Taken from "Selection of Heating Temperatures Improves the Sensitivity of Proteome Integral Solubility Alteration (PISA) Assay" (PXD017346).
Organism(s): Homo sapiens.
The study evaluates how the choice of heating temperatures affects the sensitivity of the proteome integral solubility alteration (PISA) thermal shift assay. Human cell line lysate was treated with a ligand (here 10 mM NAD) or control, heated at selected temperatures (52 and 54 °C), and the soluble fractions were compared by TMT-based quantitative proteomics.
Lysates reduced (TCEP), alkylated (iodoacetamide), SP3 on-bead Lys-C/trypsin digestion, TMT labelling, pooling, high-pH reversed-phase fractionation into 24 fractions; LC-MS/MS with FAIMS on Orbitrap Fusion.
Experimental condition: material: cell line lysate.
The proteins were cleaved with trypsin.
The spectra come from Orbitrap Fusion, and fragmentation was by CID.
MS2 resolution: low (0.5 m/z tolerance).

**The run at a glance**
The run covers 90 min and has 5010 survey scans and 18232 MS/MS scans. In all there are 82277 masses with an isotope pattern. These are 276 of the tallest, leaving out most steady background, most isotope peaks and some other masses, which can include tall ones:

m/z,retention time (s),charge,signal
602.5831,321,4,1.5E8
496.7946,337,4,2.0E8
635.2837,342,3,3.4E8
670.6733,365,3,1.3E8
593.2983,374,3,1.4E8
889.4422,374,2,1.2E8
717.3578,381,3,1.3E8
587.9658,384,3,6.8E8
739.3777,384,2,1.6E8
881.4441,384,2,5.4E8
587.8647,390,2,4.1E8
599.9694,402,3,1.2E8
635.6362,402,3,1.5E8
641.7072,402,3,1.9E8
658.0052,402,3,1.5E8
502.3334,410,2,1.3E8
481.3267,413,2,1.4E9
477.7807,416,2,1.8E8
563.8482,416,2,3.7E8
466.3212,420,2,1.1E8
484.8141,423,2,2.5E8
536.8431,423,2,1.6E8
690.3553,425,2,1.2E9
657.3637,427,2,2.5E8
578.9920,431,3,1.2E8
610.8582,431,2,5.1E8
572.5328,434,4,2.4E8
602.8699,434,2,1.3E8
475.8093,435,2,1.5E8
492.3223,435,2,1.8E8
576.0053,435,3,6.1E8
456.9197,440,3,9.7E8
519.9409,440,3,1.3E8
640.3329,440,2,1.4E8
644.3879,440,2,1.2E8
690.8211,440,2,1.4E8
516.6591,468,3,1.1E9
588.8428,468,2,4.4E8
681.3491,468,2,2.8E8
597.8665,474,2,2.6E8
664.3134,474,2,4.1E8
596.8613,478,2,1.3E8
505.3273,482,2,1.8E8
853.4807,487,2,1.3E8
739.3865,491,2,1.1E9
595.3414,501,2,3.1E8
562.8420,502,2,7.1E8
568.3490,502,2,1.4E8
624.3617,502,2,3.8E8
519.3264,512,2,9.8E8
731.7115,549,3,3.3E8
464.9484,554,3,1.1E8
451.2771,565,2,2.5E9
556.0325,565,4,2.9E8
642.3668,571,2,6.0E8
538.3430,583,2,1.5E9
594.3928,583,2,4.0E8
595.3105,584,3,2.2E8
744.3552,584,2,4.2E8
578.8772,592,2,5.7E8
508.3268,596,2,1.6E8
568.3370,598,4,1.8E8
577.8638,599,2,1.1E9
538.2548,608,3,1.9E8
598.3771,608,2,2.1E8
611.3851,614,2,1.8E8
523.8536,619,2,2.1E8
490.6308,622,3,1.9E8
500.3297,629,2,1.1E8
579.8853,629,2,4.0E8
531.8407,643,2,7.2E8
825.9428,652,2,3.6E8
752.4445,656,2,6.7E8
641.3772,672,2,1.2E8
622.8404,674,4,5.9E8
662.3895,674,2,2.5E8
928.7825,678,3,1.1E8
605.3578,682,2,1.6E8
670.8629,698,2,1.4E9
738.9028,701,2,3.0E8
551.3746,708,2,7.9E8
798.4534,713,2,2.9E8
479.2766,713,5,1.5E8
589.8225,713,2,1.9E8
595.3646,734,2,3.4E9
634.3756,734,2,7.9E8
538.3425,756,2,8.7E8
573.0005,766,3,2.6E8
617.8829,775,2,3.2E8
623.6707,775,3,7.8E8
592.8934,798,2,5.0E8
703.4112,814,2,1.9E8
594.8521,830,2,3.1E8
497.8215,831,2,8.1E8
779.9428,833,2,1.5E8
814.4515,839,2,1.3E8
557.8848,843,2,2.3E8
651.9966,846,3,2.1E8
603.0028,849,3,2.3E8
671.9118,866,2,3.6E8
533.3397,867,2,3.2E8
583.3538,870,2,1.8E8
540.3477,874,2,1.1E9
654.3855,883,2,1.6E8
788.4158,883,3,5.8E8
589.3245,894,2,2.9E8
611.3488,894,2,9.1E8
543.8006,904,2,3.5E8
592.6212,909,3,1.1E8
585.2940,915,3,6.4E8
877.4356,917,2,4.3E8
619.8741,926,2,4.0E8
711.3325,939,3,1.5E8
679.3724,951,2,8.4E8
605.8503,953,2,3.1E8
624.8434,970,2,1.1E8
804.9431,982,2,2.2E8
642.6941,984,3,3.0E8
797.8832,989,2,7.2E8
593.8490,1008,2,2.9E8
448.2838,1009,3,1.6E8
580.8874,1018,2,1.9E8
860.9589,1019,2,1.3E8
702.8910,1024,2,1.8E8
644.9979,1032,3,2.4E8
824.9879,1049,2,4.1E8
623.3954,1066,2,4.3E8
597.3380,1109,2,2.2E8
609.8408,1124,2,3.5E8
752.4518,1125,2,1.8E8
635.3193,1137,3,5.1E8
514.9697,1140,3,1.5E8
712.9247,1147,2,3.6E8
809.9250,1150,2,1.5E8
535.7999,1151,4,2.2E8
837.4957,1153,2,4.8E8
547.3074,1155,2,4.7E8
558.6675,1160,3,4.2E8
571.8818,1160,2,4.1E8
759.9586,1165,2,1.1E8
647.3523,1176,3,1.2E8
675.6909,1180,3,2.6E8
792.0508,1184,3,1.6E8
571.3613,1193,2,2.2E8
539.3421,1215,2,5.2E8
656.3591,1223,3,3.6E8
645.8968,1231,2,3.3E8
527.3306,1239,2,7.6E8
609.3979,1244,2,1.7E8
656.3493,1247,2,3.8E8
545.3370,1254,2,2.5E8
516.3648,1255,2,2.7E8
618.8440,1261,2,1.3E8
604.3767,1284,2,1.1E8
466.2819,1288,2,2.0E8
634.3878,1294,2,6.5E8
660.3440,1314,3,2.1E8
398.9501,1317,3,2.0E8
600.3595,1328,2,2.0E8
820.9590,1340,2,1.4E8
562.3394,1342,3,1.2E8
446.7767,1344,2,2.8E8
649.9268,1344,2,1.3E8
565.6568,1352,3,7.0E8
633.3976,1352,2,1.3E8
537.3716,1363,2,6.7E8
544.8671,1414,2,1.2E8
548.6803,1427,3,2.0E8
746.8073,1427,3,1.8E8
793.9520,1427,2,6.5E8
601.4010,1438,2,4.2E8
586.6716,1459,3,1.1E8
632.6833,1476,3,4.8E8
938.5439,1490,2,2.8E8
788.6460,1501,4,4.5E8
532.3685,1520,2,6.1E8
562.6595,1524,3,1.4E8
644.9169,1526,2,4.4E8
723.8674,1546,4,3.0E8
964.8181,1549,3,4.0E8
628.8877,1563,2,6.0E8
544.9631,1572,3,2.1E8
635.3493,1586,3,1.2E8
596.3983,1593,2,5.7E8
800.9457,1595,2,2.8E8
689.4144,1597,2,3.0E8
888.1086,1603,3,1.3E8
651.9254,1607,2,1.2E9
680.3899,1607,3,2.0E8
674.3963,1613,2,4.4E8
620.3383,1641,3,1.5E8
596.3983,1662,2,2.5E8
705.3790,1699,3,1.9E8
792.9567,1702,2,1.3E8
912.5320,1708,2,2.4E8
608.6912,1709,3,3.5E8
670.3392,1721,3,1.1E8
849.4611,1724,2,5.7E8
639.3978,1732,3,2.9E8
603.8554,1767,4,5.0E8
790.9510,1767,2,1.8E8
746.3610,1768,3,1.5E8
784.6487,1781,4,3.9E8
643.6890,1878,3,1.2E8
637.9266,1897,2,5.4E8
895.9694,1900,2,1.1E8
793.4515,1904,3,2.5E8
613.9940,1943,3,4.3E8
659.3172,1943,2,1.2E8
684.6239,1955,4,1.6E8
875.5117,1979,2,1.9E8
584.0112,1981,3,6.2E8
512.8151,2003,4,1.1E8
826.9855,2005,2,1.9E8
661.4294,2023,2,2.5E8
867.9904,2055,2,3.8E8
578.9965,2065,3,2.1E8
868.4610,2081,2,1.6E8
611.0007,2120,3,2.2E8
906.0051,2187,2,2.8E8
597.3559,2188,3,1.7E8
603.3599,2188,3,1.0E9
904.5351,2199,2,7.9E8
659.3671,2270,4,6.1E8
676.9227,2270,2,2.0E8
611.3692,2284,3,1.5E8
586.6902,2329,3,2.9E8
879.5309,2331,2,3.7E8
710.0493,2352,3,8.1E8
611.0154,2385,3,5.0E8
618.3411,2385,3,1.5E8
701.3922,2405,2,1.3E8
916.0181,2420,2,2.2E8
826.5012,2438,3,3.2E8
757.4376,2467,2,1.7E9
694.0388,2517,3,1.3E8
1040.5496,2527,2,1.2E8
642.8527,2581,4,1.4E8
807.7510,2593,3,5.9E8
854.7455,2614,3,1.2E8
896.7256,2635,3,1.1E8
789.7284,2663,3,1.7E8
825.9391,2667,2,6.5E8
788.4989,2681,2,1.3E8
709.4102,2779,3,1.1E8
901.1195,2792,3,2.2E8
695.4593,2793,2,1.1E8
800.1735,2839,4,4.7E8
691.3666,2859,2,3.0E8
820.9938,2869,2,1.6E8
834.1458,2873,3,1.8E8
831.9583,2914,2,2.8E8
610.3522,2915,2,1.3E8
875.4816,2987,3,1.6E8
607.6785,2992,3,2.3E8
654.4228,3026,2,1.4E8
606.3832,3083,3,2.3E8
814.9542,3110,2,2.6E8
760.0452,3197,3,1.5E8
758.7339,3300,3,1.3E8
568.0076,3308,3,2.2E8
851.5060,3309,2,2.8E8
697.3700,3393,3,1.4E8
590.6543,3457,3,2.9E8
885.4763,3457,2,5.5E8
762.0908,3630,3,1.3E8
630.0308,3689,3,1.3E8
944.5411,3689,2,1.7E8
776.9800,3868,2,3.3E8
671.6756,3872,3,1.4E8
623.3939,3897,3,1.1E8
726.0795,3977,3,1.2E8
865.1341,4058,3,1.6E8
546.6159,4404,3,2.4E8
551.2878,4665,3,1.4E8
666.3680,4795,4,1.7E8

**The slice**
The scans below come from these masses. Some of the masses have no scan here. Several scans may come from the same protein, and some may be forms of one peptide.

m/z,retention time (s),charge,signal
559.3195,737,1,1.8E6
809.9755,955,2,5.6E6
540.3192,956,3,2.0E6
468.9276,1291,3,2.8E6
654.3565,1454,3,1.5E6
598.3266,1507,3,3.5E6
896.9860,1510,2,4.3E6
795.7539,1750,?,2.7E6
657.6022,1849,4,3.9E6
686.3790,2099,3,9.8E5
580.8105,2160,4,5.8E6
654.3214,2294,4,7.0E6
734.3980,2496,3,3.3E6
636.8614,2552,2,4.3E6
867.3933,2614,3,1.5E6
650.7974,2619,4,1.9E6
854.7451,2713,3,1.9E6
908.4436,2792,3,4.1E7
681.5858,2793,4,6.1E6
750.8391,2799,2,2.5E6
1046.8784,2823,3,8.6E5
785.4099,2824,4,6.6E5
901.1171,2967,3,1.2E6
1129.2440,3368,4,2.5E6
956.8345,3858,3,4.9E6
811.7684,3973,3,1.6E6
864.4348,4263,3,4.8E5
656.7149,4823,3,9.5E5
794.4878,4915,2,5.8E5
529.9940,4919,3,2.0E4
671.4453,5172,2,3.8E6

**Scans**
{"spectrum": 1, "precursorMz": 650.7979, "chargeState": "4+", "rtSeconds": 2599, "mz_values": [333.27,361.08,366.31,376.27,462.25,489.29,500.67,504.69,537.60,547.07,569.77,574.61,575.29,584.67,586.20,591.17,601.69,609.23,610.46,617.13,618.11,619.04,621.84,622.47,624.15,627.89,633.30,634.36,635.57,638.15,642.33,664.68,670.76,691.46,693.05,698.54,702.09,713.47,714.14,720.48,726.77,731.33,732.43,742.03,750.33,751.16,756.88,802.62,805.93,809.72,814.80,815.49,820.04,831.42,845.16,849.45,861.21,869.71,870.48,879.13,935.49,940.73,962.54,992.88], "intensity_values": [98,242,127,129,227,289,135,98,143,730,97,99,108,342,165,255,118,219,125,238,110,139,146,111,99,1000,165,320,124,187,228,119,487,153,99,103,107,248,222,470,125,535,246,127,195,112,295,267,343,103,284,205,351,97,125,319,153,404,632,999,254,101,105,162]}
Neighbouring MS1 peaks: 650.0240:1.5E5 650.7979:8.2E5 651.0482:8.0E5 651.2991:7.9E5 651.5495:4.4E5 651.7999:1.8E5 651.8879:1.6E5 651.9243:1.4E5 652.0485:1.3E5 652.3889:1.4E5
Best hit: [TMT6plex]-MQQNIQELEEQLEEEESAR + a calcium ion in place of two protons (+37.947 Da) (site open)
Confidence in the match: highly likely, 90%
From: Myosin-9 (MYH9, P35579)
Ions assigned: y14 2+ (879.13), b4 or y12 2+ (731.33), y6 (720.48), b11 2+ (820.04), y7 (849.45), b2 (489.29), y13 2+ (814.80), y5 (591.17), y15 2+ (935.49), y4 (462.25), b9 2+ (691.46), y8 (962.54), y3 (333.27)

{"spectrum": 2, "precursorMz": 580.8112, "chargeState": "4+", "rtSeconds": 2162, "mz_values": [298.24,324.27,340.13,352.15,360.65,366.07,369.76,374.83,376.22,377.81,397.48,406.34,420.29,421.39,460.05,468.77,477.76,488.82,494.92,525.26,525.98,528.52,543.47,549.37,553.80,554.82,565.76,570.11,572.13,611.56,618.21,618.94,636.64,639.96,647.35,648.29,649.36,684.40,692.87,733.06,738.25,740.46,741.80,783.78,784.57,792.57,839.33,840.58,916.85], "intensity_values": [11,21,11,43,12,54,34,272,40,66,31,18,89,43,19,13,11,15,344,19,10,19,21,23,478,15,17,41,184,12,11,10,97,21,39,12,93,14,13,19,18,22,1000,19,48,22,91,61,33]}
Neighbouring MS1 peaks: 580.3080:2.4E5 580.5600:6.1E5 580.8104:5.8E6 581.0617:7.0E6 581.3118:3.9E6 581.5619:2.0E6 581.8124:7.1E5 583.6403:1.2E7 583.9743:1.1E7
Best hit: [TMT6plex]-SFNC[Carbamidomethyl]TPIEGMLSHQLK[TMT6plex]
Confidence in the match: almost certain, 99%
From: Proliferation-associated protein 2G4 (PA2G4, Q9UQ80)
Ions assigned: y11 2+ (741.80), y11 3+ (494.92), y8 2+ (572.13), y9 2+ (636.64), b5 (839.33), b5 2+ (420.29), y4 2+ (377.81), y1 (376.22), b11 2+ (740.46), y7 2+ (543.47)

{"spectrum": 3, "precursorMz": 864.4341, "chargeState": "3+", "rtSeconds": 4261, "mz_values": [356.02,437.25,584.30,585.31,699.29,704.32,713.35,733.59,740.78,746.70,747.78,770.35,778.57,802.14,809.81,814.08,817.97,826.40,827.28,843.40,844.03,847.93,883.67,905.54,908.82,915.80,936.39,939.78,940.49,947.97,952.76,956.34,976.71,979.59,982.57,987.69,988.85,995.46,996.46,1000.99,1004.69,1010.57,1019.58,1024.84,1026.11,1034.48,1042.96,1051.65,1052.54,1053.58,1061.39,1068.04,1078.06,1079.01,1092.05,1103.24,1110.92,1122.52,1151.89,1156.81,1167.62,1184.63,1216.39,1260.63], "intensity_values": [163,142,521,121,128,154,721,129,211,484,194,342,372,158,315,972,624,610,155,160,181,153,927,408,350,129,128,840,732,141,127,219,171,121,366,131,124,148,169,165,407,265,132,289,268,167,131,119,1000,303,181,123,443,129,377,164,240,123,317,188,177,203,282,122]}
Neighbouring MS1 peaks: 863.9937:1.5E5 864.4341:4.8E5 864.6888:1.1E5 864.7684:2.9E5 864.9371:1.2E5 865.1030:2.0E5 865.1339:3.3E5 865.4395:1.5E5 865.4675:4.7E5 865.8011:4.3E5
Best hit: [TMT6plex]-VANVEYFPEESSALIEFFDR
Confidence in the match: highly likely, 90%
From: Protein mono-ADP-ribosyltransferase PARP14 (PARP14, Q460N5)
Ions assigned: b7 (1052.54), b14 2+ (883.67), y5 (713.35), b13-H2O 2+ (817.97), y6 (826.40), y4 (584.30), b17 2+ (1078.06), b6 (905.54), b16 2+ (1004.69), y13 2+ (770.35), b18 2+ (1151.89), b7 iso1 (1053.58), y8 (1010.57), y10 (1184.63), y14 2+ (844.03), y10-NH3 (1167.62), b7-H2O (1034.48), y6 iso1 (827.28), b10 2+ (704.32), y3 (437.25), b9-H2O (1260.63), y4 iso1 (585.31)

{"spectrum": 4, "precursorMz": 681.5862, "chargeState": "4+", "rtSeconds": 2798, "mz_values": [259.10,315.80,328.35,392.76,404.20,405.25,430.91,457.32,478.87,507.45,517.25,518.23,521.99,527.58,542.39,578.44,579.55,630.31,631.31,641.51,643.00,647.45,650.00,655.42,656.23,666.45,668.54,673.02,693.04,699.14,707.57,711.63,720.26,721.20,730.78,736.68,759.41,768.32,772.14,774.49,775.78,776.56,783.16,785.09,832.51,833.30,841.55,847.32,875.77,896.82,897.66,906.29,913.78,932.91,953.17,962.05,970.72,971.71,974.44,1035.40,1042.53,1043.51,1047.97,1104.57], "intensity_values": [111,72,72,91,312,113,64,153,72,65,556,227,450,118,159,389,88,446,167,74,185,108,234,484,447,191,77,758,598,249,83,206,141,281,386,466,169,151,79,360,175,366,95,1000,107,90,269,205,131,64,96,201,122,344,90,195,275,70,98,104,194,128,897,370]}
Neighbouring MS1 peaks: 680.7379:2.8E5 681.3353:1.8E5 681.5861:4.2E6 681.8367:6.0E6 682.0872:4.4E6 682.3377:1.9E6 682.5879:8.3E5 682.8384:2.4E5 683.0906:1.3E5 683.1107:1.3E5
Best hit: [TMT6plex]-IAQLEEELEEEQGNTELINDR with a sodium ion in place of a proton (+21.982 Da) (unlocalised)
Confidence in the match: highly likely, 90%
From: Myosin-9 (MYH9, P35579)
Ions assigned: y13 2+ (785.09), b16 2+ (1047.97), y4 (517.25), b4 (655.42), y5 (630.31), b14 2+ (932.91), y3 (404.20), y16 2+ (970.72), y14 2+ (841.55), y4 iso1 (518.23), b12 2+ (847.32), y15 2+ (906.29), b7 (1042.53), y6 (759.41), y5 iso1 (631.31), b3 (542.39), y12 2+ (720.26), b13 2+ (875.77), b7 iso1 (1043.51), y3 iso1 (405.25), y4 2+ (259.10), y17 2+ (1035.40), y8 (974.44), b11 2+ (783.16), b10 2+ (707.57), b4 2+ (328.35), y5 2+ (315.80), y7 2+ (430.91), y15-H2O 2+ (896.82)

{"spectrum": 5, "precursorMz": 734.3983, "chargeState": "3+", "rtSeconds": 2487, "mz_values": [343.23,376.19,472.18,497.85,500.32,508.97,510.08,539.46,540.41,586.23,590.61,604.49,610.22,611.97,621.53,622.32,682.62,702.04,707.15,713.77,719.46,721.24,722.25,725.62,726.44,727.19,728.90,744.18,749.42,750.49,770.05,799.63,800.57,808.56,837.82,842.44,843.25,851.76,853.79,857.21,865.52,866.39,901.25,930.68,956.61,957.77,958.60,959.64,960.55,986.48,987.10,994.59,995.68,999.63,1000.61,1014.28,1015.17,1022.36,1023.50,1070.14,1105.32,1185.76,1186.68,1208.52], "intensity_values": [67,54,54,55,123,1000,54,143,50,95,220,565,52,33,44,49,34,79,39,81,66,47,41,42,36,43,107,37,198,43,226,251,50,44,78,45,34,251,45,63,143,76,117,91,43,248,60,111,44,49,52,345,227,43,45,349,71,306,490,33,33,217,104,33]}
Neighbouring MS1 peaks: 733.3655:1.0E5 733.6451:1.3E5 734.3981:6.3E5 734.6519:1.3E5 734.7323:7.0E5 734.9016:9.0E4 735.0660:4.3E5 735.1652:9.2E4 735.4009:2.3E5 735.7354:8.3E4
Best hit: [TMT6plex]-LENYPIPEPGPNEVLLR with a sodium ion in place of a proton (+21.982 Da); the site is not settled
Confidence in the match: about even, 40%
From: Sorbitol dehydrogenase (SORD, Q00796), if the peptide is right
Ions assigned: b8 2+ (604.49), b16 2+ (1014.28), y9 (994.59), y14-H2O 2+ (799.63), b13 2+ (851.76), b15 2+ (957.77), y9 iso1 (995.68), b4 (749.42), y15 2+ (865.52), y4 (500.32), b14 2+ (901.25), b6 (959.64), b3 (586.23), b1 (343.23), y9 2+ (497.85), b2 (472.18), b6 iso1 (960.55), y14 2+ (808.56), y13 2+ (727.19), b4 iso1 (750.49)

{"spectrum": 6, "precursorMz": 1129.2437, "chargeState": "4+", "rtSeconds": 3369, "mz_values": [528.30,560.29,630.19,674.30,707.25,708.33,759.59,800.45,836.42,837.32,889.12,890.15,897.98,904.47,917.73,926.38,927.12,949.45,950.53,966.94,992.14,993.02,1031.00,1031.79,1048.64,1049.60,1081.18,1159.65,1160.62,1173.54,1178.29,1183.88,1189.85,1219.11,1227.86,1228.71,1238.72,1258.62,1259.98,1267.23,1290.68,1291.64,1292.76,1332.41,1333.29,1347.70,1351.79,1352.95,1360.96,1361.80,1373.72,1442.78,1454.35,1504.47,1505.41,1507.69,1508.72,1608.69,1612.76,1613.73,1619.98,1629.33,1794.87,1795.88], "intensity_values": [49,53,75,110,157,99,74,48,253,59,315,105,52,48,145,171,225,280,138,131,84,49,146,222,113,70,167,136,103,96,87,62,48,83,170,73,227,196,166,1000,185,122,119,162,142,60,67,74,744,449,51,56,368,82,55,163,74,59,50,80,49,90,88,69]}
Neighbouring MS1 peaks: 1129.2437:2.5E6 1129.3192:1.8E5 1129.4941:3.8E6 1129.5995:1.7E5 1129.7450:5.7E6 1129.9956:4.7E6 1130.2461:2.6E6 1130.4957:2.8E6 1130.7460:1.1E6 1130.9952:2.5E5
Best hit: [TMT6plex]-INAGSQDDEMGC[Carbamidomethyl]TWGMGEDAVEDDAEENPIVLEFQQER
Confidence in the match: highly likely, 90%
From: Kanadaptin (SLC4A1AP, Q9BWU0)
Ions assigned: y24 2+ (1360.96), y7 (949.45), y6 (836.42), y10 (1258.62), b10 (1290.68), b21 2+ (1227.86), b12 (1507.69), y23 2+ (1332.41), y5 (707.25), y17 2+ (1031.00), y7 iso1 (950.53), b9 (1159.65), b10 iso1 (1291.64), y8 (1048.64), b11 2+ (674.30), b9 iso1 (1160.62), y20 2+ (1173.54), b14 (1794.87), b20 2+ (1178.29), b16 2+ (992.14), y26 2+ (1504.47), y13-NH3 (1613.73), y10 2+ (630.19), b12 iso1 (1508.72), y8 iso1 (1049.60), b14 iso1 (1795.88), y24-H2O 2+ (1351.79), b11 (1347.70), b13 (1608.69), y6 iso1 (837.32), b25 2+ (1442.78), y4 (560.29), b3 (528.30), b6 (800.45)

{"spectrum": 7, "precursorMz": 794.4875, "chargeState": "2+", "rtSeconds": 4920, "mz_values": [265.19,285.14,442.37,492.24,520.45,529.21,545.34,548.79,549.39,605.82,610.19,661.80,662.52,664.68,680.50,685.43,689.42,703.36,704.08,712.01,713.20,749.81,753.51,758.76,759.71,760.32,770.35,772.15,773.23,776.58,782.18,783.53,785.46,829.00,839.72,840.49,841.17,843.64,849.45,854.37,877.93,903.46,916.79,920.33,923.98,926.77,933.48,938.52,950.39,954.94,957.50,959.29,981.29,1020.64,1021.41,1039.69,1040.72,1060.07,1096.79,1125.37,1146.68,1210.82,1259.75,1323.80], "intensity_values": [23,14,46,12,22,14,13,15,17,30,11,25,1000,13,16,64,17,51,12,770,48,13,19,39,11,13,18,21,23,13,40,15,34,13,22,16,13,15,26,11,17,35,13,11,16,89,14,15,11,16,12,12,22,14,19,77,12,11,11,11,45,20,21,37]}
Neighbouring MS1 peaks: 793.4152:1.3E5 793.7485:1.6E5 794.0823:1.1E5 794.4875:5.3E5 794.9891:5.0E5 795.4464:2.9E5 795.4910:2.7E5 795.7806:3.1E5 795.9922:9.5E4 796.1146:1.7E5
Best hit: [TMT6plex]-VISGVLQLGNIVF
Confidence in the match: almost certain, 99%
From: Myosin-9 (MYH9, P35579)
Ions assigned: y6 (662.52), b7 (926.77), b8 (1039.69), b5 (685.43), b2 (442.37), y11 (1146.68), b11 (1323.80), y8 (903.46), precursor-H2O 2+ (785.46), y2 (265.19), y12 (1259.75), b8 iso1 (1040.72)

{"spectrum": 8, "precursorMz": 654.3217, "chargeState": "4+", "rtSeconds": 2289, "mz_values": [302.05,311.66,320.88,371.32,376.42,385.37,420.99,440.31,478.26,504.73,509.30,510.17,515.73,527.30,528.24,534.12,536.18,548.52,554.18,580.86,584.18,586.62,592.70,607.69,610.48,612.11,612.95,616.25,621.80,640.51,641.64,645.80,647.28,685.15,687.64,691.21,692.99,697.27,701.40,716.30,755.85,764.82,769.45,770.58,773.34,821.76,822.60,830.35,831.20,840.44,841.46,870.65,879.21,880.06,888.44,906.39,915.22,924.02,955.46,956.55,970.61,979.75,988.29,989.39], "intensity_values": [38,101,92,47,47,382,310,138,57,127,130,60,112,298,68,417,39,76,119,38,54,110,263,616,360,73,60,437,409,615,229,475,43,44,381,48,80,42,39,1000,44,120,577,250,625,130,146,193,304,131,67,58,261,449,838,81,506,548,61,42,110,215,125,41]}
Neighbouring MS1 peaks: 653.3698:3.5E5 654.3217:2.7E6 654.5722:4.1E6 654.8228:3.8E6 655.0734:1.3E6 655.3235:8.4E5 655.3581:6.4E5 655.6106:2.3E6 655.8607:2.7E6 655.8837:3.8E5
Best hit: [TMT6plex]-PLSIEADDNGC[Carbamidomethyl]FPLDGHVLC[Carbamidomethyl]R
Confidence in the match: almost certain, 99%
From: Zyxin (ZYX, Q15942)
Ions assigned: y12 2+ (716.30), y13 2+ (773.34), y10 2+ (607.69), b4 (640.51), b5 (769.45), b14 2+ (880.06), y16 3+ (616.25), b10 2+ (621.80), y11 2+ (687.64), b3 (527.30), y15 3+ or b9 2+ (592.70), b5 iso1 (770.58), b4 iso1 (641.64), y14 2+ (830.35), b2 (440.31), b6 (840.44), b3-H2O (509.30), y17 2+ (988.29), y14 3+ (554.18), y13 3+ (515.73), b4 2+ (320.88), b3 iso1 (528.24), b6 iso1 (841.46), b7 (955.46), b3-H2O iso1 (510.17), y6 2+ (371.32), b7 iso1 (956.55), b11 2+ (701.40)

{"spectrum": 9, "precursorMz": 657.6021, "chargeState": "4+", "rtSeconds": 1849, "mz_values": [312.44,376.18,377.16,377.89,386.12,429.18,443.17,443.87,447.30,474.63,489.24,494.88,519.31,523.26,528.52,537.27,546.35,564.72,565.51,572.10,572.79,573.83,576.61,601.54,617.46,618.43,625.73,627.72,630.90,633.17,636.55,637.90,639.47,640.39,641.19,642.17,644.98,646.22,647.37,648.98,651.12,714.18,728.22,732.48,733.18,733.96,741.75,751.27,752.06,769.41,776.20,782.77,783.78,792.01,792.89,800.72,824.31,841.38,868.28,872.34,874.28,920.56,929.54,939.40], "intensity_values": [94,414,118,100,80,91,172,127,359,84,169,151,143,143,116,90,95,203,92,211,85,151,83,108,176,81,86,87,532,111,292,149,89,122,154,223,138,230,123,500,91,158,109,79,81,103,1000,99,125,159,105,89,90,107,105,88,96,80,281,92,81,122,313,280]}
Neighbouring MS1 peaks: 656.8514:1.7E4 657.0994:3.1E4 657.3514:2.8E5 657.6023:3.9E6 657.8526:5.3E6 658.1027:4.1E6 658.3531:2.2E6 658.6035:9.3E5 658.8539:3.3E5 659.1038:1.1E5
Compared with scan 2, this peptide measures about 307.16 Da heavier. Recurring here: that scan's y1, y9 2+ and y11 2+. Shifted by that mass, divided by the ion's charge: scan 2's b5 2+ to 573.83 (b8 2+ here).
Best hit: [TMT6plex]-VAHSFNC[Carbamidomethyl]TPIEGMLSHQLK[TMT6plex]
Confidence in the match: almost certain, 99%
From: Proliferation-associated protein 2G4 (PA2G4, Q9UQ80)
Ions assigned: y11 2+ (741.75), y1 (376.18), y9 2+ (636.55), y3 (617.46), y2 (489.24), b8 2+ (573.83), b7 2+ (523.26), y1 iso1 (377.16), y12 2+ (792.01), b3 (537.27), y3 iso1 (618.43), y5 (841.38), b5 2+ (386.12), y11-H2O 2+ (732.48)

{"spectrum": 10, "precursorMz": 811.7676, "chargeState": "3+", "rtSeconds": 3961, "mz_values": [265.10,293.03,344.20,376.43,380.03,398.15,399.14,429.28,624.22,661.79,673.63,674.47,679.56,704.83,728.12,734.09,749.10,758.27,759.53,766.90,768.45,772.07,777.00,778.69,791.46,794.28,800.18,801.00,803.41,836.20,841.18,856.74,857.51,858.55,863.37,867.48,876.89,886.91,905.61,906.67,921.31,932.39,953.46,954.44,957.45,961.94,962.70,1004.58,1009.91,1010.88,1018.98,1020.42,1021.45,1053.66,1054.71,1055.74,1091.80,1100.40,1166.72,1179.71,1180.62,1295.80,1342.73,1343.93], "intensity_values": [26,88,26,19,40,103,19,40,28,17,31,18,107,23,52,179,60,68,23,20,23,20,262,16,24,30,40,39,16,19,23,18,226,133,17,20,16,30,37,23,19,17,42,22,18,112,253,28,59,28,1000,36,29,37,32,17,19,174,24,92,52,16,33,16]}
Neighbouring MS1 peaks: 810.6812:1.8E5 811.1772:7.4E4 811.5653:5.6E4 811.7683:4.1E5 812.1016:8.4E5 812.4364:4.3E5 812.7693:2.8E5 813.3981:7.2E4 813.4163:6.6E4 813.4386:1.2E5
Best hit: [TMT6plex]-NPFGLVPVLENSQGQLIYES
Confidence in the match: highly likely, 90%
From: Glutathione S-transferase omega-1 (GSTO1, P78417)
Ions assigned: b17 2+ (1018.98), b6 (857.51), b18 2+ (1100.40), b6 iso1 (858.55), b16 2+ (961.94), y3 (398.15), b5 (758.27), b12 2+ (749.10), b8 (1053.66), b15 2+ (905.61), y5 (624.22), b1 (344.20), y7-H2O (791.46), b9 (1166.72), y3 iso1 (399.14), b10 (1295.80)

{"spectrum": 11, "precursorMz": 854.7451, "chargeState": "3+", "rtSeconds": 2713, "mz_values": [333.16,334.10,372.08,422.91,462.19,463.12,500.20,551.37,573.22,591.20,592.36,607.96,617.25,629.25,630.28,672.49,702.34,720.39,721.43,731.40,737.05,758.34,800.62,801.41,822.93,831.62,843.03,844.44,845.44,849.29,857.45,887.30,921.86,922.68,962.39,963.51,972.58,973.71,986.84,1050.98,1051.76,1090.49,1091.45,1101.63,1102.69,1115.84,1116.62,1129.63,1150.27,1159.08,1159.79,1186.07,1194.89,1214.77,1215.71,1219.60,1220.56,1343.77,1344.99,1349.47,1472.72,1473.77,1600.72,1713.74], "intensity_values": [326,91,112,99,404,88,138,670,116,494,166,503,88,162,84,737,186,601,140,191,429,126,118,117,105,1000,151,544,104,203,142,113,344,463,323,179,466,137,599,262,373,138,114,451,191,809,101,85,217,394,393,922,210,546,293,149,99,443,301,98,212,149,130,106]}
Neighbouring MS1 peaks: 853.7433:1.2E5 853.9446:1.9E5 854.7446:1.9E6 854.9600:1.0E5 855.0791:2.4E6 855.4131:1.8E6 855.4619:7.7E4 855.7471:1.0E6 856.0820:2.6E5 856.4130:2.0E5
Compared with scan 1, the neutral mass is about 37.95 Da lighter. Shared peaks include that scan's y3, y4, y5, y6, y7 and y8. Moved by the same mass, divided by the ion's charge: that scan's b9 2+ to 672.49.
Best hit: [TMT6plex]-MQQNIQELEEQLEEEESAR
Confidence in the match: almost certain, 99%
From: Myosin-9 (MYH9, P35579)
Ions assigned: b16 2+ (1115.84), b9 2+ (672.49), y6 (720.39), b14 2+ (986.84), b8 (1214.77), b5 (844.44), y5 (591.20), b6 (972.58), b7 or y18 2+ (1101.63), b9 (1343.77), b10 2+ (737.05), y4 (462.19), b17 2+ (1159.08), b13 2+ (921.86), y3 (333.16), y8 (962.39), b8 iso1 (1215.71), b15 2+ (1050.98), b17-H2O 2+ (1150.27), b10 (1472.72), b18 2+ (1194.89), y7 (849.29), b4 or y12 2+ (731.40), y6-H2O (702.34), y8 iso1 (963.51), y5 iso1 (592.36), y10 (1219.60), b10 iso1 (1473.77), b12 2+ (857.45), y6 iso1 (721.43), y9 (1090.49), b11 (1600.72), y5-H2O (573.22), y9 iso1 (1091.45), b12 (1713.74), b5 iso1 (845.44), y10 iso1 (1220.56), b5 2+ (422.91), y4 iso1 (463.12), b3 (617.25)

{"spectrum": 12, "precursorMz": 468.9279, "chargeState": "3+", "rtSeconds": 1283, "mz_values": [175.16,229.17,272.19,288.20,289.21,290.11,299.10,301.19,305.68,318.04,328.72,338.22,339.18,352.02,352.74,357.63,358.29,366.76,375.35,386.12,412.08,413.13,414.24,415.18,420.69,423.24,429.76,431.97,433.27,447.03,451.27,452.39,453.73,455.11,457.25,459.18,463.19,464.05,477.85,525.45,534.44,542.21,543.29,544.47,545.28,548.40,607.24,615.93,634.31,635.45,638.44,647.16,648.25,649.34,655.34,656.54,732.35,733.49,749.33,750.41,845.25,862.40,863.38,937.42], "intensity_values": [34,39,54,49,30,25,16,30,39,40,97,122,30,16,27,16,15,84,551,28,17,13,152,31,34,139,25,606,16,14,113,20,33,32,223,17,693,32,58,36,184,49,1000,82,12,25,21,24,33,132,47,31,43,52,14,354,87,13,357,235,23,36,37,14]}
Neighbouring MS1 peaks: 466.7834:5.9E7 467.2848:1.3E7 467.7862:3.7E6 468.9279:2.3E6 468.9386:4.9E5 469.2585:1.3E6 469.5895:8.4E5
Best hit: [TMT6plex]-ALELDS[Dehydrated]NLYR
Confidence in the match: more likely than not, 65%
Other possibilities: [TMT6plex]-ALELD[Dehydrated]SNLYR (less likely, 25%)
From: Myosin-9 (MYH9, P35579)
Ions assigned, taking the likeliest candidate: b3 (543.29), precursor-H2O 3+ (463.19), y7 2+ (431.97), y6 2+ (375.35), y6 (749.33), b4 (656.54), b8 2+ (534.44), b2 (414.24), y2 (338.22), y3 (451.27), b4 2+ (328.72), y6-NH3 (732.35), b3 iso1 (544.47), b7 2+ (477.85), b4-H2O (638.44), y7 (862.40), y1 (175.16), b6 2+ (420.69), y5 (634.31), b2 iso1 (415.18), b1 (301.19), b9 2+ (615.93), y3 iso1 (452.39), y6-NH3 iso1 (733.49)

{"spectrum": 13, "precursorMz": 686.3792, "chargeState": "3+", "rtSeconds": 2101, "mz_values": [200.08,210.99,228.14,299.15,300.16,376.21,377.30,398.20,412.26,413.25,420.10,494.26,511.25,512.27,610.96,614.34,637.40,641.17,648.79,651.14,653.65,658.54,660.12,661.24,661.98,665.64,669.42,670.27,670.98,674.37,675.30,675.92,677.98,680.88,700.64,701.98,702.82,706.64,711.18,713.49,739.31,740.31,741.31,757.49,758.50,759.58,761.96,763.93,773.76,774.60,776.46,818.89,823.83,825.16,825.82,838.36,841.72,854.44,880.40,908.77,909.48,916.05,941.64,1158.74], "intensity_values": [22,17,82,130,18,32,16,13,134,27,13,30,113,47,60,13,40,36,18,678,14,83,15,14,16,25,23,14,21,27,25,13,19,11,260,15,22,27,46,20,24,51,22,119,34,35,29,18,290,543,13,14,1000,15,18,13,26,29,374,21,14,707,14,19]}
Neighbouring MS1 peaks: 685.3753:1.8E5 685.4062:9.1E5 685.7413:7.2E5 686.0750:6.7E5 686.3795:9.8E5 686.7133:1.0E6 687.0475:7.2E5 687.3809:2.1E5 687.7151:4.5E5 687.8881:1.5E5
Best hit: NIAIVFVPC[Carbamidomethyl]GHLVTC[Carbamidomethyl]K[TMT6plex]
Confidence in the match: almost certain, 99%
From: E3 ubiquitin-protein ligase XIAP (XIAP, P98170)
Ions assigned: y12 2+ (823.83), y9 2+ (651.14), y13 2+ (880.40), y11 2+ (773.76), y10 2+ (700.64), b4 (412.26), b3 (299.15), b7 (757.49), b5 (511.25), b6 (658.54), b2 (228.14), b5 iso1 (512.27), b13 2+ (711.18), y3 (637.40), b7 iso1 (758.50), y1 (376.21), b8 (854.44), b4 iso1 (413.25), b15 2+ (841.72), a2 (200.08)

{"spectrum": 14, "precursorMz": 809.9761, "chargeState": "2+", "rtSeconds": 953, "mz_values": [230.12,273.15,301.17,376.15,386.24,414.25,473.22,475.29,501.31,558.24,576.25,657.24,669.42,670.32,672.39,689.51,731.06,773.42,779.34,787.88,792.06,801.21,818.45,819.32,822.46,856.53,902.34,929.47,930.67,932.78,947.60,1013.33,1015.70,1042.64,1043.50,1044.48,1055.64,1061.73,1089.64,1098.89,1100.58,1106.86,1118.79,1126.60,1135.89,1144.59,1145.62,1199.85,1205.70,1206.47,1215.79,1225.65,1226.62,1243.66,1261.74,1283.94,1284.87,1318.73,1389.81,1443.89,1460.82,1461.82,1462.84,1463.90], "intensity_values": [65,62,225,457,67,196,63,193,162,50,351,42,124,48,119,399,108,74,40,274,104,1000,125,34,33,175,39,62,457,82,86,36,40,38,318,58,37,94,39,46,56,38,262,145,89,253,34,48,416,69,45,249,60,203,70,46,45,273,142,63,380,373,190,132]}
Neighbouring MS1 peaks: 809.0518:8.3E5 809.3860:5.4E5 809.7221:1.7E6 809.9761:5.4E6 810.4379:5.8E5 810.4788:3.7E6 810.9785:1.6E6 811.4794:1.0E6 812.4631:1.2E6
Best hit: [TMT6plex]-ALSGNEELTVK[TMT6plex]
Confidence in the match: almost certain, 99%
From: Endoplasmin (HSP90B1, P14625)
Ions assigned: precursor-H2O 2+ (801.21), y1 (376.15), y9 (1205.70), y4 (689.51), y3 (576.25), b8 (1043.50), y10 (1318.73), y8 (1118.79), b9 (1144.59), b10-H2O (1225.65), b1 (301.17), b10 (1243.66), b2 (414.25), y2 (475.29), b3 (501.31), b9-H2O (1126.60), y5 (818.45), b5 (672.39), y7 (1061.73), y6 (947.60), a6 (773.42), a2 (386.24), a3 (473.22), a1 (273.15), y6-H2O (929.47), y8-H2O (1100.58), b4 (558.24), b9 iso1 (1145.62), y5 iso1 (819.32)

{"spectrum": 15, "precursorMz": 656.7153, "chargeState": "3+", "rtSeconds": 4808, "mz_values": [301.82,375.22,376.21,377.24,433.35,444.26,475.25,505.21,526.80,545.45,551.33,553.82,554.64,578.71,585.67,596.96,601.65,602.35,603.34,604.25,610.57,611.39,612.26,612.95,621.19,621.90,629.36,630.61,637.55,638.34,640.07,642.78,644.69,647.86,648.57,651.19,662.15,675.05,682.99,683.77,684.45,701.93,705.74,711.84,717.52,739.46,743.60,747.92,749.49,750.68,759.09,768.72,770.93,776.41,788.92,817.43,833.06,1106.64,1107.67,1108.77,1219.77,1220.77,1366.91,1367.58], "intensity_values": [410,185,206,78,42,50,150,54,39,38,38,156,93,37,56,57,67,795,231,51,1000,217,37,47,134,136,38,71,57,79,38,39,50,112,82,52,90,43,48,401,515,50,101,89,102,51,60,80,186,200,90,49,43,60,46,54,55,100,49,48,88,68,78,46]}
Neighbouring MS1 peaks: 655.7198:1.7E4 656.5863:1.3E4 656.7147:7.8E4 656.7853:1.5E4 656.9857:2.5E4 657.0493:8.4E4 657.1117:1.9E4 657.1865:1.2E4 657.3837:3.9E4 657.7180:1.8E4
Best hit: [TMT6plex]-LITFIC[Carbamidomethyl]EIFPEK[TMT6plex]
Confidence in the match: almost certain, 99%
From: Exportin-4 (XPO4, Q9C0E2)
Ions assigned: b8 2+ (610.57), y3 (602.35), y3 2+ (301.82), b9 2+ (683.77), y3 iso1 (603.34), y1 (376.21), y4 (749.49), y4 2+ (375.22), b7 2+ (553.82), b7 (1106.64), b8 (1219.77), y10-H2O 2+ (747.92), b9 (1366.91), b8 iso1 (1220.77), b5 (817.43), y2 (505.21), b7 iso1 (1107.67), b9-H2O 2+ (675.05)

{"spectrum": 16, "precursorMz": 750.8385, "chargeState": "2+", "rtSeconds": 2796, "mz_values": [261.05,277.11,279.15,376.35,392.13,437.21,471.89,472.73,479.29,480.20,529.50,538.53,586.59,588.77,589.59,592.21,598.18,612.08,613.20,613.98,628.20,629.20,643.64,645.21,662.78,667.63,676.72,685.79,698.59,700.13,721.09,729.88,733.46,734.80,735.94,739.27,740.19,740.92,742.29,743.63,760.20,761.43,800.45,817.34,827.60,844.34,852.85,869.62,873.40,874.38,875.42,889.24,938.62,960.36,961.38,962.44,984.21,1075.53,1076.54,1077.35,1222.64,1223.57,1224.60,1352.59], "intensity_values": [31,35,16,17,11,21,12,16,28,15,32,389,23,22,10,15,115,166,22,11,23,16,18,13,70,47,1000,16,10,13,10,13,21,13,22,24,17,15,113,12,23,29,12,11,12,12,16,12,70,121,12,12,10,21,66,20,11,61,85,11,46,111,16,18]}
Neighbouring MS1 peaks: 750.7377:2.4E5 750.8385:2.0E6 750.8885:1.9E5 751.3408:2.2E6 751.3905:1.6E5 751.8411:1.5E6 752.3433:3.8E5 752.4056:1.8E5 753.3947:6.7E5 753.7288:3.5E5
Best hit: [TMT6plex]-HMDFLSDFEM
Confidence in the match: almost certain, 99%
From: Protein IWS1 homolog (IWS1, Q96ST2)
Ions assigned: b9 2+ (676.72), b7 2+ (538.53), b8 2+ (612.08), b5 (873.40), b7 (1075.53), b8 (1222.64), y2-H2O (261.05), b4 (760.20), y5 (628.20), b6 (960.36), b5 2+ (437.21)

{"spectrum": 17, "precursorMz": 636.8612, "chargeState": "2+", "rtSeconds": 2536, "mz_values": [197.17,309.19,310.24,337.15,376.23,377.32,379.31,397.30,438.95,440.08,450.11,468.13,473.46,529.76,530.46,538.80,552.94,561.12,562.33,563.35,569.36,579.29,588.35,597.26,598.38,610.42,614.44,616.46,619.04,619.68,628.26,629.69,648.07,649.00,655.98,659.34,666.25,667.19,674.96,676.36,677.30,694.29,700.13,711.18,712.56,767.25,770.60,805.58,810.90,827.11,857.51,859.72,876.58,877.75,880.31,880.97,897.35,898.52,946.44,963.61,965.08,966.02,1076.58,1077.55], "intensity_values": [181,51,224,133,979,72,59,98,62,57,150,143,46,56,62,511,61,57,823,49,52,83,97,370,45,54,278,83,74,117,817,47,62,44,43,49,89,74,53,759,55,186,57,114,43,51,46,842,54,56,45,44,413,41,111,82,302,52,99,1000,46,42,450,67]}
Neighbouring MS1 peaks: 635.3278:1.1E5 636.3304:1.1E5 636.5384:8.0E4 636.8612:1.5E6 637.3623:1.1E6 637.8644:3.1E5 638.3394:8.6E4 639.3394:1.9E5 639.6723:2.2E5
Best hit: none found

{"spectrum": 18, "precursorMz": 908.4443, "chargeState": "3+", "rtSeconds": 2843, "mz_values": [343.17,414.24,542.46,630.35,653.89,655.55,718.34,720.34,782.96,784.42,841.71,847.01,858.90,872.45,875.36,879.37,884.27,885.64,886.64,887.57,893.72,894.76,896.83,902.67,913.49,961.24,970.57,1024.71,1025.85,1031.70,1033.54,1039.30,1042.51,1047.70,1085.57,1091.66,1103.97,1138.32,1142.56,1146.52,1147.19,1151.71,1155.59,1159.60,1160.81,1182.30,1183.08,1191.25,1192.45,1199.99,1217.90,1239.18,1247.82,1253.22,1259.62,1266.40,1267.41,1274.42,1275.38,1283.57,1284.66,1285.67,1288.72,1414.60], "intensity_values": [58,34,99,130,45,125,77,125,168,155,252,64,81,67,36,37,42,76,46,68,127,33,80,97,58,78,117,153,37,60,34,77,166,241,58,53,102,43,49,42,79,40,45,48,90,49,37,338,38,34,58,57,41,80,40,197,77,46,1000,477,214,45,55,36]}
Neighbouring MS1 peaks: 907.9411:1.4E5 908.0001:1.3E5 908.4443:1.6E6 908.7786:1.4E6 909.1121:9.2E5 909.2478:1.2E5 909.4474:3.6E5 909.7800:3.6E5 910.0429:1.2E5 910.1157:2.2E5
Best hit: no peptide assigned

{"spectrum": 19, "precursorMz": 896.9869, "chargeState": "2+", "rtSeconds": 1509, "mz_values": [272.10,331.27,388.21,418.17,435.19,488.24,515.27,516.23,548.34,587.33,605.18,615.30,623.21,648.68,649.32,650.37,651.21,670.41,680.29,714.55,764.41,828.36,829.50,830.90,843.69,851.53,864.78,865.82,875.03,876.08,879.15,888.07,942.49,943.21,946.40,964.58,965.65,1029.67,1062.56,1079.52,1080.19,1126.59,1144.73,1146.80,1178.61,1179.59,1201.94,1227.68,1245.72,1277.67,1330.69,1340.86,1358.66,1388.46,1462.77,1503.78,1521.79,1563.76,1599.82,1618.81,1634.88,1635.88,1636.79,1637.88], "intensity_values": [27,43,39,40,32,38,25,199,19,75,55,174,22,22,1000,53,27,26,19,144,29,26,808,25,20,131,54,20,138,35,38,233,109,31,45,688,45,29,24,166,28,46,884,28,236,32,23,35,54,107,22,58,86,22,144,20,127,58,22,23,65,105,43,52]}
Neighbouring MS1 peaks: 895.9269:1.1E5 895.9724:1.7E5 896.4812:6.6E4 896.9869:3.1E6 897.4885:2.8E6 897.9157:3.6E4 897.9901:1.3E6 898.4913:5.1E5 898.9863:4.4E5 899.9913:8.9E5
Best hit: [TMT6plex]-TGQVVDISDTIYPR
Confidence in the match: almost certain, 99%
From: E3 ubiquitin-protein ligase XIAP (XIAP, P98170)
Ions assigned: y5 (649.32), b9 (1144.73), b6 (829.50), y8 (964.58), y10 (1178.61), precursor-H2O 2+ (888.07), b3 (516.23), b4 (615.30), y9 (1079.52), y13 (1462.77), b5 (714.55), y7 (851.53), b12 (1521.79), b7 (942.49), y11 (1277.67), b11 (1358.66), a4 (587.33), b11-H2O (1340.86), b10 (1245.72), y5 iso1 (650.37), b9-H2O (1126.59), y8-H2O (946.40), y8 iso1 (965.65), b1 (331.27), y3-NH3 (418.17), b2 (388.21), a3 (488.24), b10-H2O (1227.68), y3 (435.19), y10 iso1 (1179.59), b8 (1029.67), y6 (764.41), y2 (272.10), y9-NH3 (1062.56), b13 (1618.81), a11 (1330.69), b12-H2O (1503.78), y4 (548.34)

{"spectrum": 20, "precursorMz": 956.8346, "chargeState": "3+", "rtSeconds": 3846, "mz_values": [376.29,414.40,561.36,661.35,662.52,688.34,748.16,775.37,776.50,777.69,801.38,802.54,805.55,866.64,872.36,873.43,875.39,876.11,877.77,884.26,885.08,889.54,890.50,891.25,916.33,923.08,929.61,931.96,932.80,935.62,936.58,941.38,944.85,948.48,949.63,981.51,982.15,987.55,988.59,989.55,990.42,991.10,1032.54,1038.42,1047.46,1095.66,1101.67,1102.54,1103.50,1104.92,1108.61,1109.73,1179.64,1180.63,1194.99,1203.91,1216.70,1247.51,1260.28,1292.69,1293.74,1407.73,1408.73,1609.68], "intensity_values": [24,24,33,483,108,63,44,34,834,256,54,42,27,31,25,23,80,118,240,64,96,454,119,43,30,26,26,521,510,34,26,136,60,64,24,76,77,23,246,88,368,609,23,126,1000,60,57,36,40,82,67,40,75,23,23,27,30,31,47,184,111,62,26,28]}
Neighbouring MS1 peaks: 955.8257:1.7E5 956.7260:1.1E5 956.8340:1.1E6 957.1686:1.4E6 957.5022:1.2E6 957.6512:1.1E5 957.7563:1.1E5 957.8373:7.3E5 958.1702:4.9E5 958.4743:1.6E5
Best hit: [TMT6plex]-ALFC[Carbamidomethyl]GVAC[Carbamidomethyl]ALDSDGTLVLDPTSK[TMT6plex]
Confidence in the match: almost certain, 99%
From: Exosome complex component RRP46 (EXOSC5, Q9NQT4)
Ions assigned: b18 2+ (1047.46), y5 (776.50), b16-H2O 2+ (931.96), y4 (661.35), y6 (889.54), b17 2+ (990.42), y5 iso1 (777.69), y7 (988.59), b10 (1292.69), b16 2+ (941.38), b18-H2O 2+ or b18-NH3 2+ (1038.42), y6 iso1 (890.50), b10 iso1 (1293.74), y4 iso1 (662.52), y7 iso1 (989.55), b19 2+ (1104.92), b15-H2O 2+ (875.39), b17-H2O 2+ (981.51), b9 (1179.64), b8 (1108.61), b7 (948.48), b11 (1407.73), b19-H2O 2+ (1095.66), y8 (1101.67), b8 iso1 (1109.73), y8 iso1 (1102.54), b3 (561.36), b13 (1609.68), b13 2+ (805.55), b11 iso1 (1408.73), b7 iso1 (949.63), y1 (376.29), b2 (414.40), y17-H2O 2+ (987.55), b9 iso1 (1180.63)

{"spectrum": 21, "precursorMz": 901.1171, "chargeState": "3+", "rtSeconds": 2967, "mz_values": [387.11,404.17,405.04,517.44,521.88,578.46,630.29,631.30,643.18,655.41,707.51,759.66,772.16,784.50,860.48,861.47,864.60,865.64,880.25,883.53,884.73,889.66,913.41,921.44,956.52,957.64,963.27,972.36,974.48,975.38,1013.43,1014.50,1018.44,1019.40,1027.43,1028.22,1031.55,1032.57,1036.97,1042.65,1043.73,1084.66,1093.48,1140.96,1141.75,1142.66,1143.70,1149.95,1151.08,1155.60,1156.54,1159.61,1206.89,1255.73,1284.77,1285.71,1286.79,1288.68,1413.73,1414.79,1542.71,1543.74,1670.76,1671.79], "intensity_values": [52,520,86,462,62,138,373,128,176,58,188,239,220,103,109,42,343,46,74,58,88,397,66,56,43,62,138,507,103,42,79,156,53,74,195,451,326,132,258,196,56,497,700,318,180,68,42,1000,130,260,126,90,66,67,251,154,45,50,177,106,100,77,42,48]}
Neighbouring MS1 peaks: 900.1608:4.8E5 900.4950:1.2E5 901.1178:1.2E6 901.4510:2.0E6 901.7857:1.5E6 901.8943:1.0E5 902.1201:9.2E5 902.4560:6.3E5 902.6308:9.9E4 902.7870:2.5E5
Compared with scan 4, the neutral mass is about 21.99 Da lighter. The peaks in common include scan 4's b4, b7, b10 2+, y3, y4, y5, y6 and y8. Moved by the same mass, divided by the ion's charge: that scan's b11 2+ to 772.16, b13 2+ to 864.60, b14 2+ to 921.44, b16 2+ to 1036.97.
Best hit: [TMT6plex]-IAQLEEELEEEQGNTELINDR
Confidence in the match: almost certain, 99%
From: Myosin-9 (MYH9, P35579)
Ions assigned: b18 2+ (1149.95), b17 2+ (1093.48), y3 (404.17), b15 2+ (972.36), y4 (517.44), y5 (630.29), b13 2+ (864.60), y9 (1031.55), b18-H2O 2+ (1140.96), b8 (1155.60), b16 2+ (1036.97), b9 (1284.77), y6 (759.66), b11 2+ (772.16), b7 (1042.65), b10 2+ (707.51), b10 (1413.73), b9 2+ (643.18), y9-NH3 or a7 (1014.50), b9 iso1 (1285.71), b15-H2O 2+ (963.27), b8 2+ (578.46), y9 iso1 (1032.57), y5 iso1 (631.30), b8 iso1 (1156.54), y7 (860.48), b10 iso1 (1414.79), b5 (784.50), y8 (974.48), b11 (1542.71), y10 (1159.61), y3 iso1 (405.04), y9-H2O (1013.43), b11 iso1 (1543.74), b6 (913.41), b19 2+ (1206.89), y8-NH3 (957.64), b4 (655.41), b7 iso1 (1043.73), b14 2+ (921.44), y3-NH3 (387.11), y11 (1288.68), b12 iso1 (1671.79), y8-H2O (956.52), b12 (1670.76), y7 iso1 (861.47), y8 iso1 (975.38)

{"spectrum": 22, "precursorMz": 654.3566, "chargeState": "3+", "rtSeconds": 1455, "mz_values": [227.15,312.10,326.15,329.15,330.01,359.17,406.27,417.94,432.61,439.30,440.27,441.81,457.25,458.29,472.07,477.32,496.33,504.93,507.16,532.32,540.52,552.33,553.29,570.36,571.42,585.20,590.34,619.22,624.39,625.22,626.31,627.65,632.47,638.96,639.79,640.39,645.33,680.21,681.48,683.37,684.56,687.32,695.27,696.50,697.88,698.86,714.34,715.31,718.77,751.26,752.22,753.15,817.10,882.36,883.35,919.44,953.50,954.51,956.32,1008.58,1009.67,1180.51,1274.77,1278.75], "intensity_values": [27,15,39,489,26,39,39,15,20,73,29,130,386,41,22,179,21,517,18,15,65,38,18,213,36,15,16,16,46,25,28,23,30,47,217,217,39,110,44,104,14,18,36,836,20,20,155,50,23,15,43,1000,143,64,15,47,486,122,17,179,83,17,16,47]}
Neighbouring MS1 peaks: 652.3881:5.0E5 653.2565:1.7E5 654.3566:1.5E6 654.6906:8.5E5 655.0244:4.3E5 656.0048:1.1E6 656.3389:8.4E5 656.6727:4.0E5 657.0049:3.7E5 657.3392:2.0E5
Best hit: [TMT6plex]-EPEEPAAPEVLLQPGR
Confidence in the match: almost certain, 99%
From: DENN domain-containing protein 11 (DENND11, A4D1U4)
Ions assigned: b12 2+ (753.15), b11 2+ (696.50), y9 2+ (504.93), y3 (329.15), b7 (953.50), y4 (457.25), b10 2+ (639.79), y5 (570.36), y9 (1008.58), b7 2+ (477.32), b4 (714.34), b13 2+ (817.10), b6 2+ (441.81), b7 iso1 (954.51), y13-H2O 2+ or y13-NH3 2+ (680.21), y6 (683.37), y9 iso1 (1009.67), y10 2+ (540.52), b6 (882.36), b4 iso1 (715.31), b10 (1278.75), y12 2+ (624.39), y4 iso1 (458.29), b1 (359.17), y5-H2O (552.33), y5 iso1 (571.42), y5-H2O iso1 (553.29), b6 iso1 (883.35), y6 iso1 (684.56)

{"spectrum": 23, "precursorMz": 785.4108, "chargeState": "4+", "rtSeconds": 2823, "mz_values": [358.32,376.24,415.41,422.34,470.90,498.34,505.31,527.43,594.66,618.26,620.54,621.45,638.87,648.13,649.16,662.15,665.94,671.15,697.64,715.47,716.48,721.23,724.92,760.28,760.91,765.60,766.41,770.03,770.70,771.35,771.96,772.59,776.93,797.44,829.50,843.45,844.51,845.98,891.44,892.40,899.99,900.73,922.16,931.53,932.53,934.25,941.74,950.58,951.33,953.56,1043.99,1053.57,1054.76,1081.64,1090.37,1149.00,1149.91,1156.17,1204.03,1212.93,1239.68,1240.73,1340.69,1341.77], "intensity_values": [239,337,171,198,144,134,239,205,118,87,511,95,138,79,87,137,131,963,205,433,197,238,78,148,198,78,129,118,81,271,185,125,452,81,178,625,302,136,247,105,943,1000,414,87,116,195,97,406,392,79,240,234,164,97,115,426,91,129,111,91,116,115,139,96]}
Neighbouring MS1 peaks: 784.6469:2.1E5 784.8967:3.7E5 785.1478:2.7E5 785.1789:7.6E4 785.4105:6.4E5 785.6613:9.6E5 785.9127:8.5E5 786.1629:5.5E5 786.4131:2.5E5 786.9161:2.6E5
Best hit: [TMT6plex]-SPETQAPLWTPEEINQGAMNPLEK[TMT6plex]
Confidence in the match: highly likely, 90%
From: Nestin (NES, P48681)
Ions assigned: y14 2+ (899.99), b6 (843.45), b9 2+ (620.54), y4 (715.47), y18 2+ (1149.00), y15 2+ (950.58), y1 (376.24), b6 iso1 (844.51), y16 2+ (1043.99), y4 2+ or y1-H2O (358.32), y2 (505.31), b8 (1053.57), y4 iso1 (716.48), y5 (829.50), y5 2+ (415.41), b10 (1340.69), y10 2+ (665.94), b9 (1239.68), b18 2+ (1090.37), b10 iso1 (1341.77), y3 (618.26)

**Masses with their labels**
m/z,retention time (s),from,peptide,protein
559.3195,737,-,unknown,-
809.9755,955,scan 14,[TMT6plex]-ALSGNEELTVK[TMT6plex],HSP90B1
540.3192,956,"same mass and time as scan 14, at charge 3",[TMT6plex]-ALSGNEELTVK[TMT6plex],HSP90B1
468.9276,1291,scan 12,[TMT6plex]-ALELDS[Dehydrated]NLYR (site uncertain),MYH9
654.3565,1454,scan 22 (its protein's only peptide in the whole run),[TMT6plex]-EPEEPAAPEVLLQPGR,DENND11 (rests on one peptide)
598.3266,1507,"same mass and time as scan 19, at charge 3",[TMT6plex]-TGQVVDISDTIYPR,XIAP
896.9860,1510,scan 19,[TMT6plex]-TGQVVDISDTIYPR,XIAP
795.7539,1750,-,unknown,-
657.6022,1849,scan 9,[TMT6plex]-VAHSFNC[Carbamidomethyl]TPIEGMLSHQLK[TMT6plex],PA2G4
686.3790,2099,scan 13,NIAIVFVPC[Carbamidomethyl]GHLVTC[Carbamidomethyl]K[TMT6plex],XIAP
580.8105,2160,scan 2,[TMT6plex]-SFNC[Carbamidomethyl]TPIEGMLSHQLK[TMT6plex],PA2G4
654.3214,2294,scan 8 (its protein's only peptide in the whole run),[TMT6plex]-PLSIEADDNGC[Carbamidomethyl]FPLDGHVLC[Carbamidomethyl]R,ZYX (rests on one peptide)
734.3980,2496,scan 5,[TMT6plex]-LENYPIPEPGPNEVLLR with a sodium ion in place of a proton (+21.982 Da) (unlocalised) (only a guess),"SORD, if the peptide is right"
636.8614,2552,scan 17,unknown,-
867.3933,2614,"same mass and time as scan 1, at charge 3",[TMT6plex]-MQQNIQELEEQLEEEESAR + a calcium ion in place of two protons (+37.947 Da) (site open),MYH9
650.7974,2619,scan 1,"[TMT6plex]-MQQNIQELEEQLEEEESAR plus a calcium ion in place of two protons (+37.947 Da), site not determined",MYH9
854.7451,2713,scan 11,[TMT6plex]-MQQNIQELEEQLEEEESAR,MYH9
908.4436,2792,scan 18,unknown,-
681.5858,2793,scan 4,[TMT6plex]-IAQLEEELEEEQGNTELINDR with a sodium ion in place of a proton (+21.982 Da) (unlocalised),MYH9
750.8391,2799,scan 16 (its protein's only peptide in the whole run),[TMT6plex]-HMDFLSDFEM,IWS1 (rests on one peptide)
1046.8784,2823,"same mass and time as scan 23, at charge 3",[TMT6plex]-SPETQAPLWTPEEINQGAMNPLEK[TMT6plex],NES
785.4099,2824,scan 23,[TMT6plex]-SPETQAPLWTPEEINQGAMNPLEK[TMT6plex],NES
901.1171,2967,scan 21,[TMT6plex]-IAQLEEELEEEQGNTELINDR,MYH9
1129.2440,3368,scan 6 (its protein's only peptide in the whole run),[TMT6plex]-INAGSQDDEMGC[Carbamidomethyl]TWGMGEDAVEDDAEENPIVLEFQQER,SLC4A1AP (rests on one peptide)
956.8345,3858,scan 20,[TMT6plex]-ALFC[Carbamidomethyl]GVAC[Carbamidomethyl]ALDSDGTLVLDPTSK[TMT6plex],EXOSC5
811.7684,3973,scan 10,[TMT6plex]-NPFGLVPVLENSQGQLIYES,GSTO1
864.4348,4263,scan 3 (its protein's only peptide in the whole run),[TMT6plex]-VANVEYFPEESSALIEFFDR,PARP14 (rests on one peptide)
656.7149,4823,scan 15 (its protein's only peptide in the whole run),[TMT6plex]-LITFIC[Carbamidomethyl]EIFPEK[TMT6plex],XPO4 (rests on one peptide)
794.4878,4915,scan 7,[TMT6plex]-VISGVLQLGNIVF,MYH9
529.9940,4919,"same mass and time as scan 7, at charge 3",[TMT6plex]-VISGVLQLGNIVF,MYH9
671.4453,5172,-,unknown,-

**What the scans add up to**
- Scans 1, 4, 7, 11, 12 and 21: 4 peptides of Myosin-9 (MYH9, P35579). These scans cover residues 342-354, 746-755, 941-959 and 1731-1751 of its 1960 residues.
- Scans 2 and 9: 2 peptides of Proliferation-associated protein 2G4 (PA2G4, Q9UQ80). These scans cover residues 173-191 of its 394 residues.
- Scans 13 and 19: 2 peptides of E3 ubiquitin-protein ligase XIAP (XIAP, P98170). These scans cover residues 143-156 and 457-472 of its 497 residues.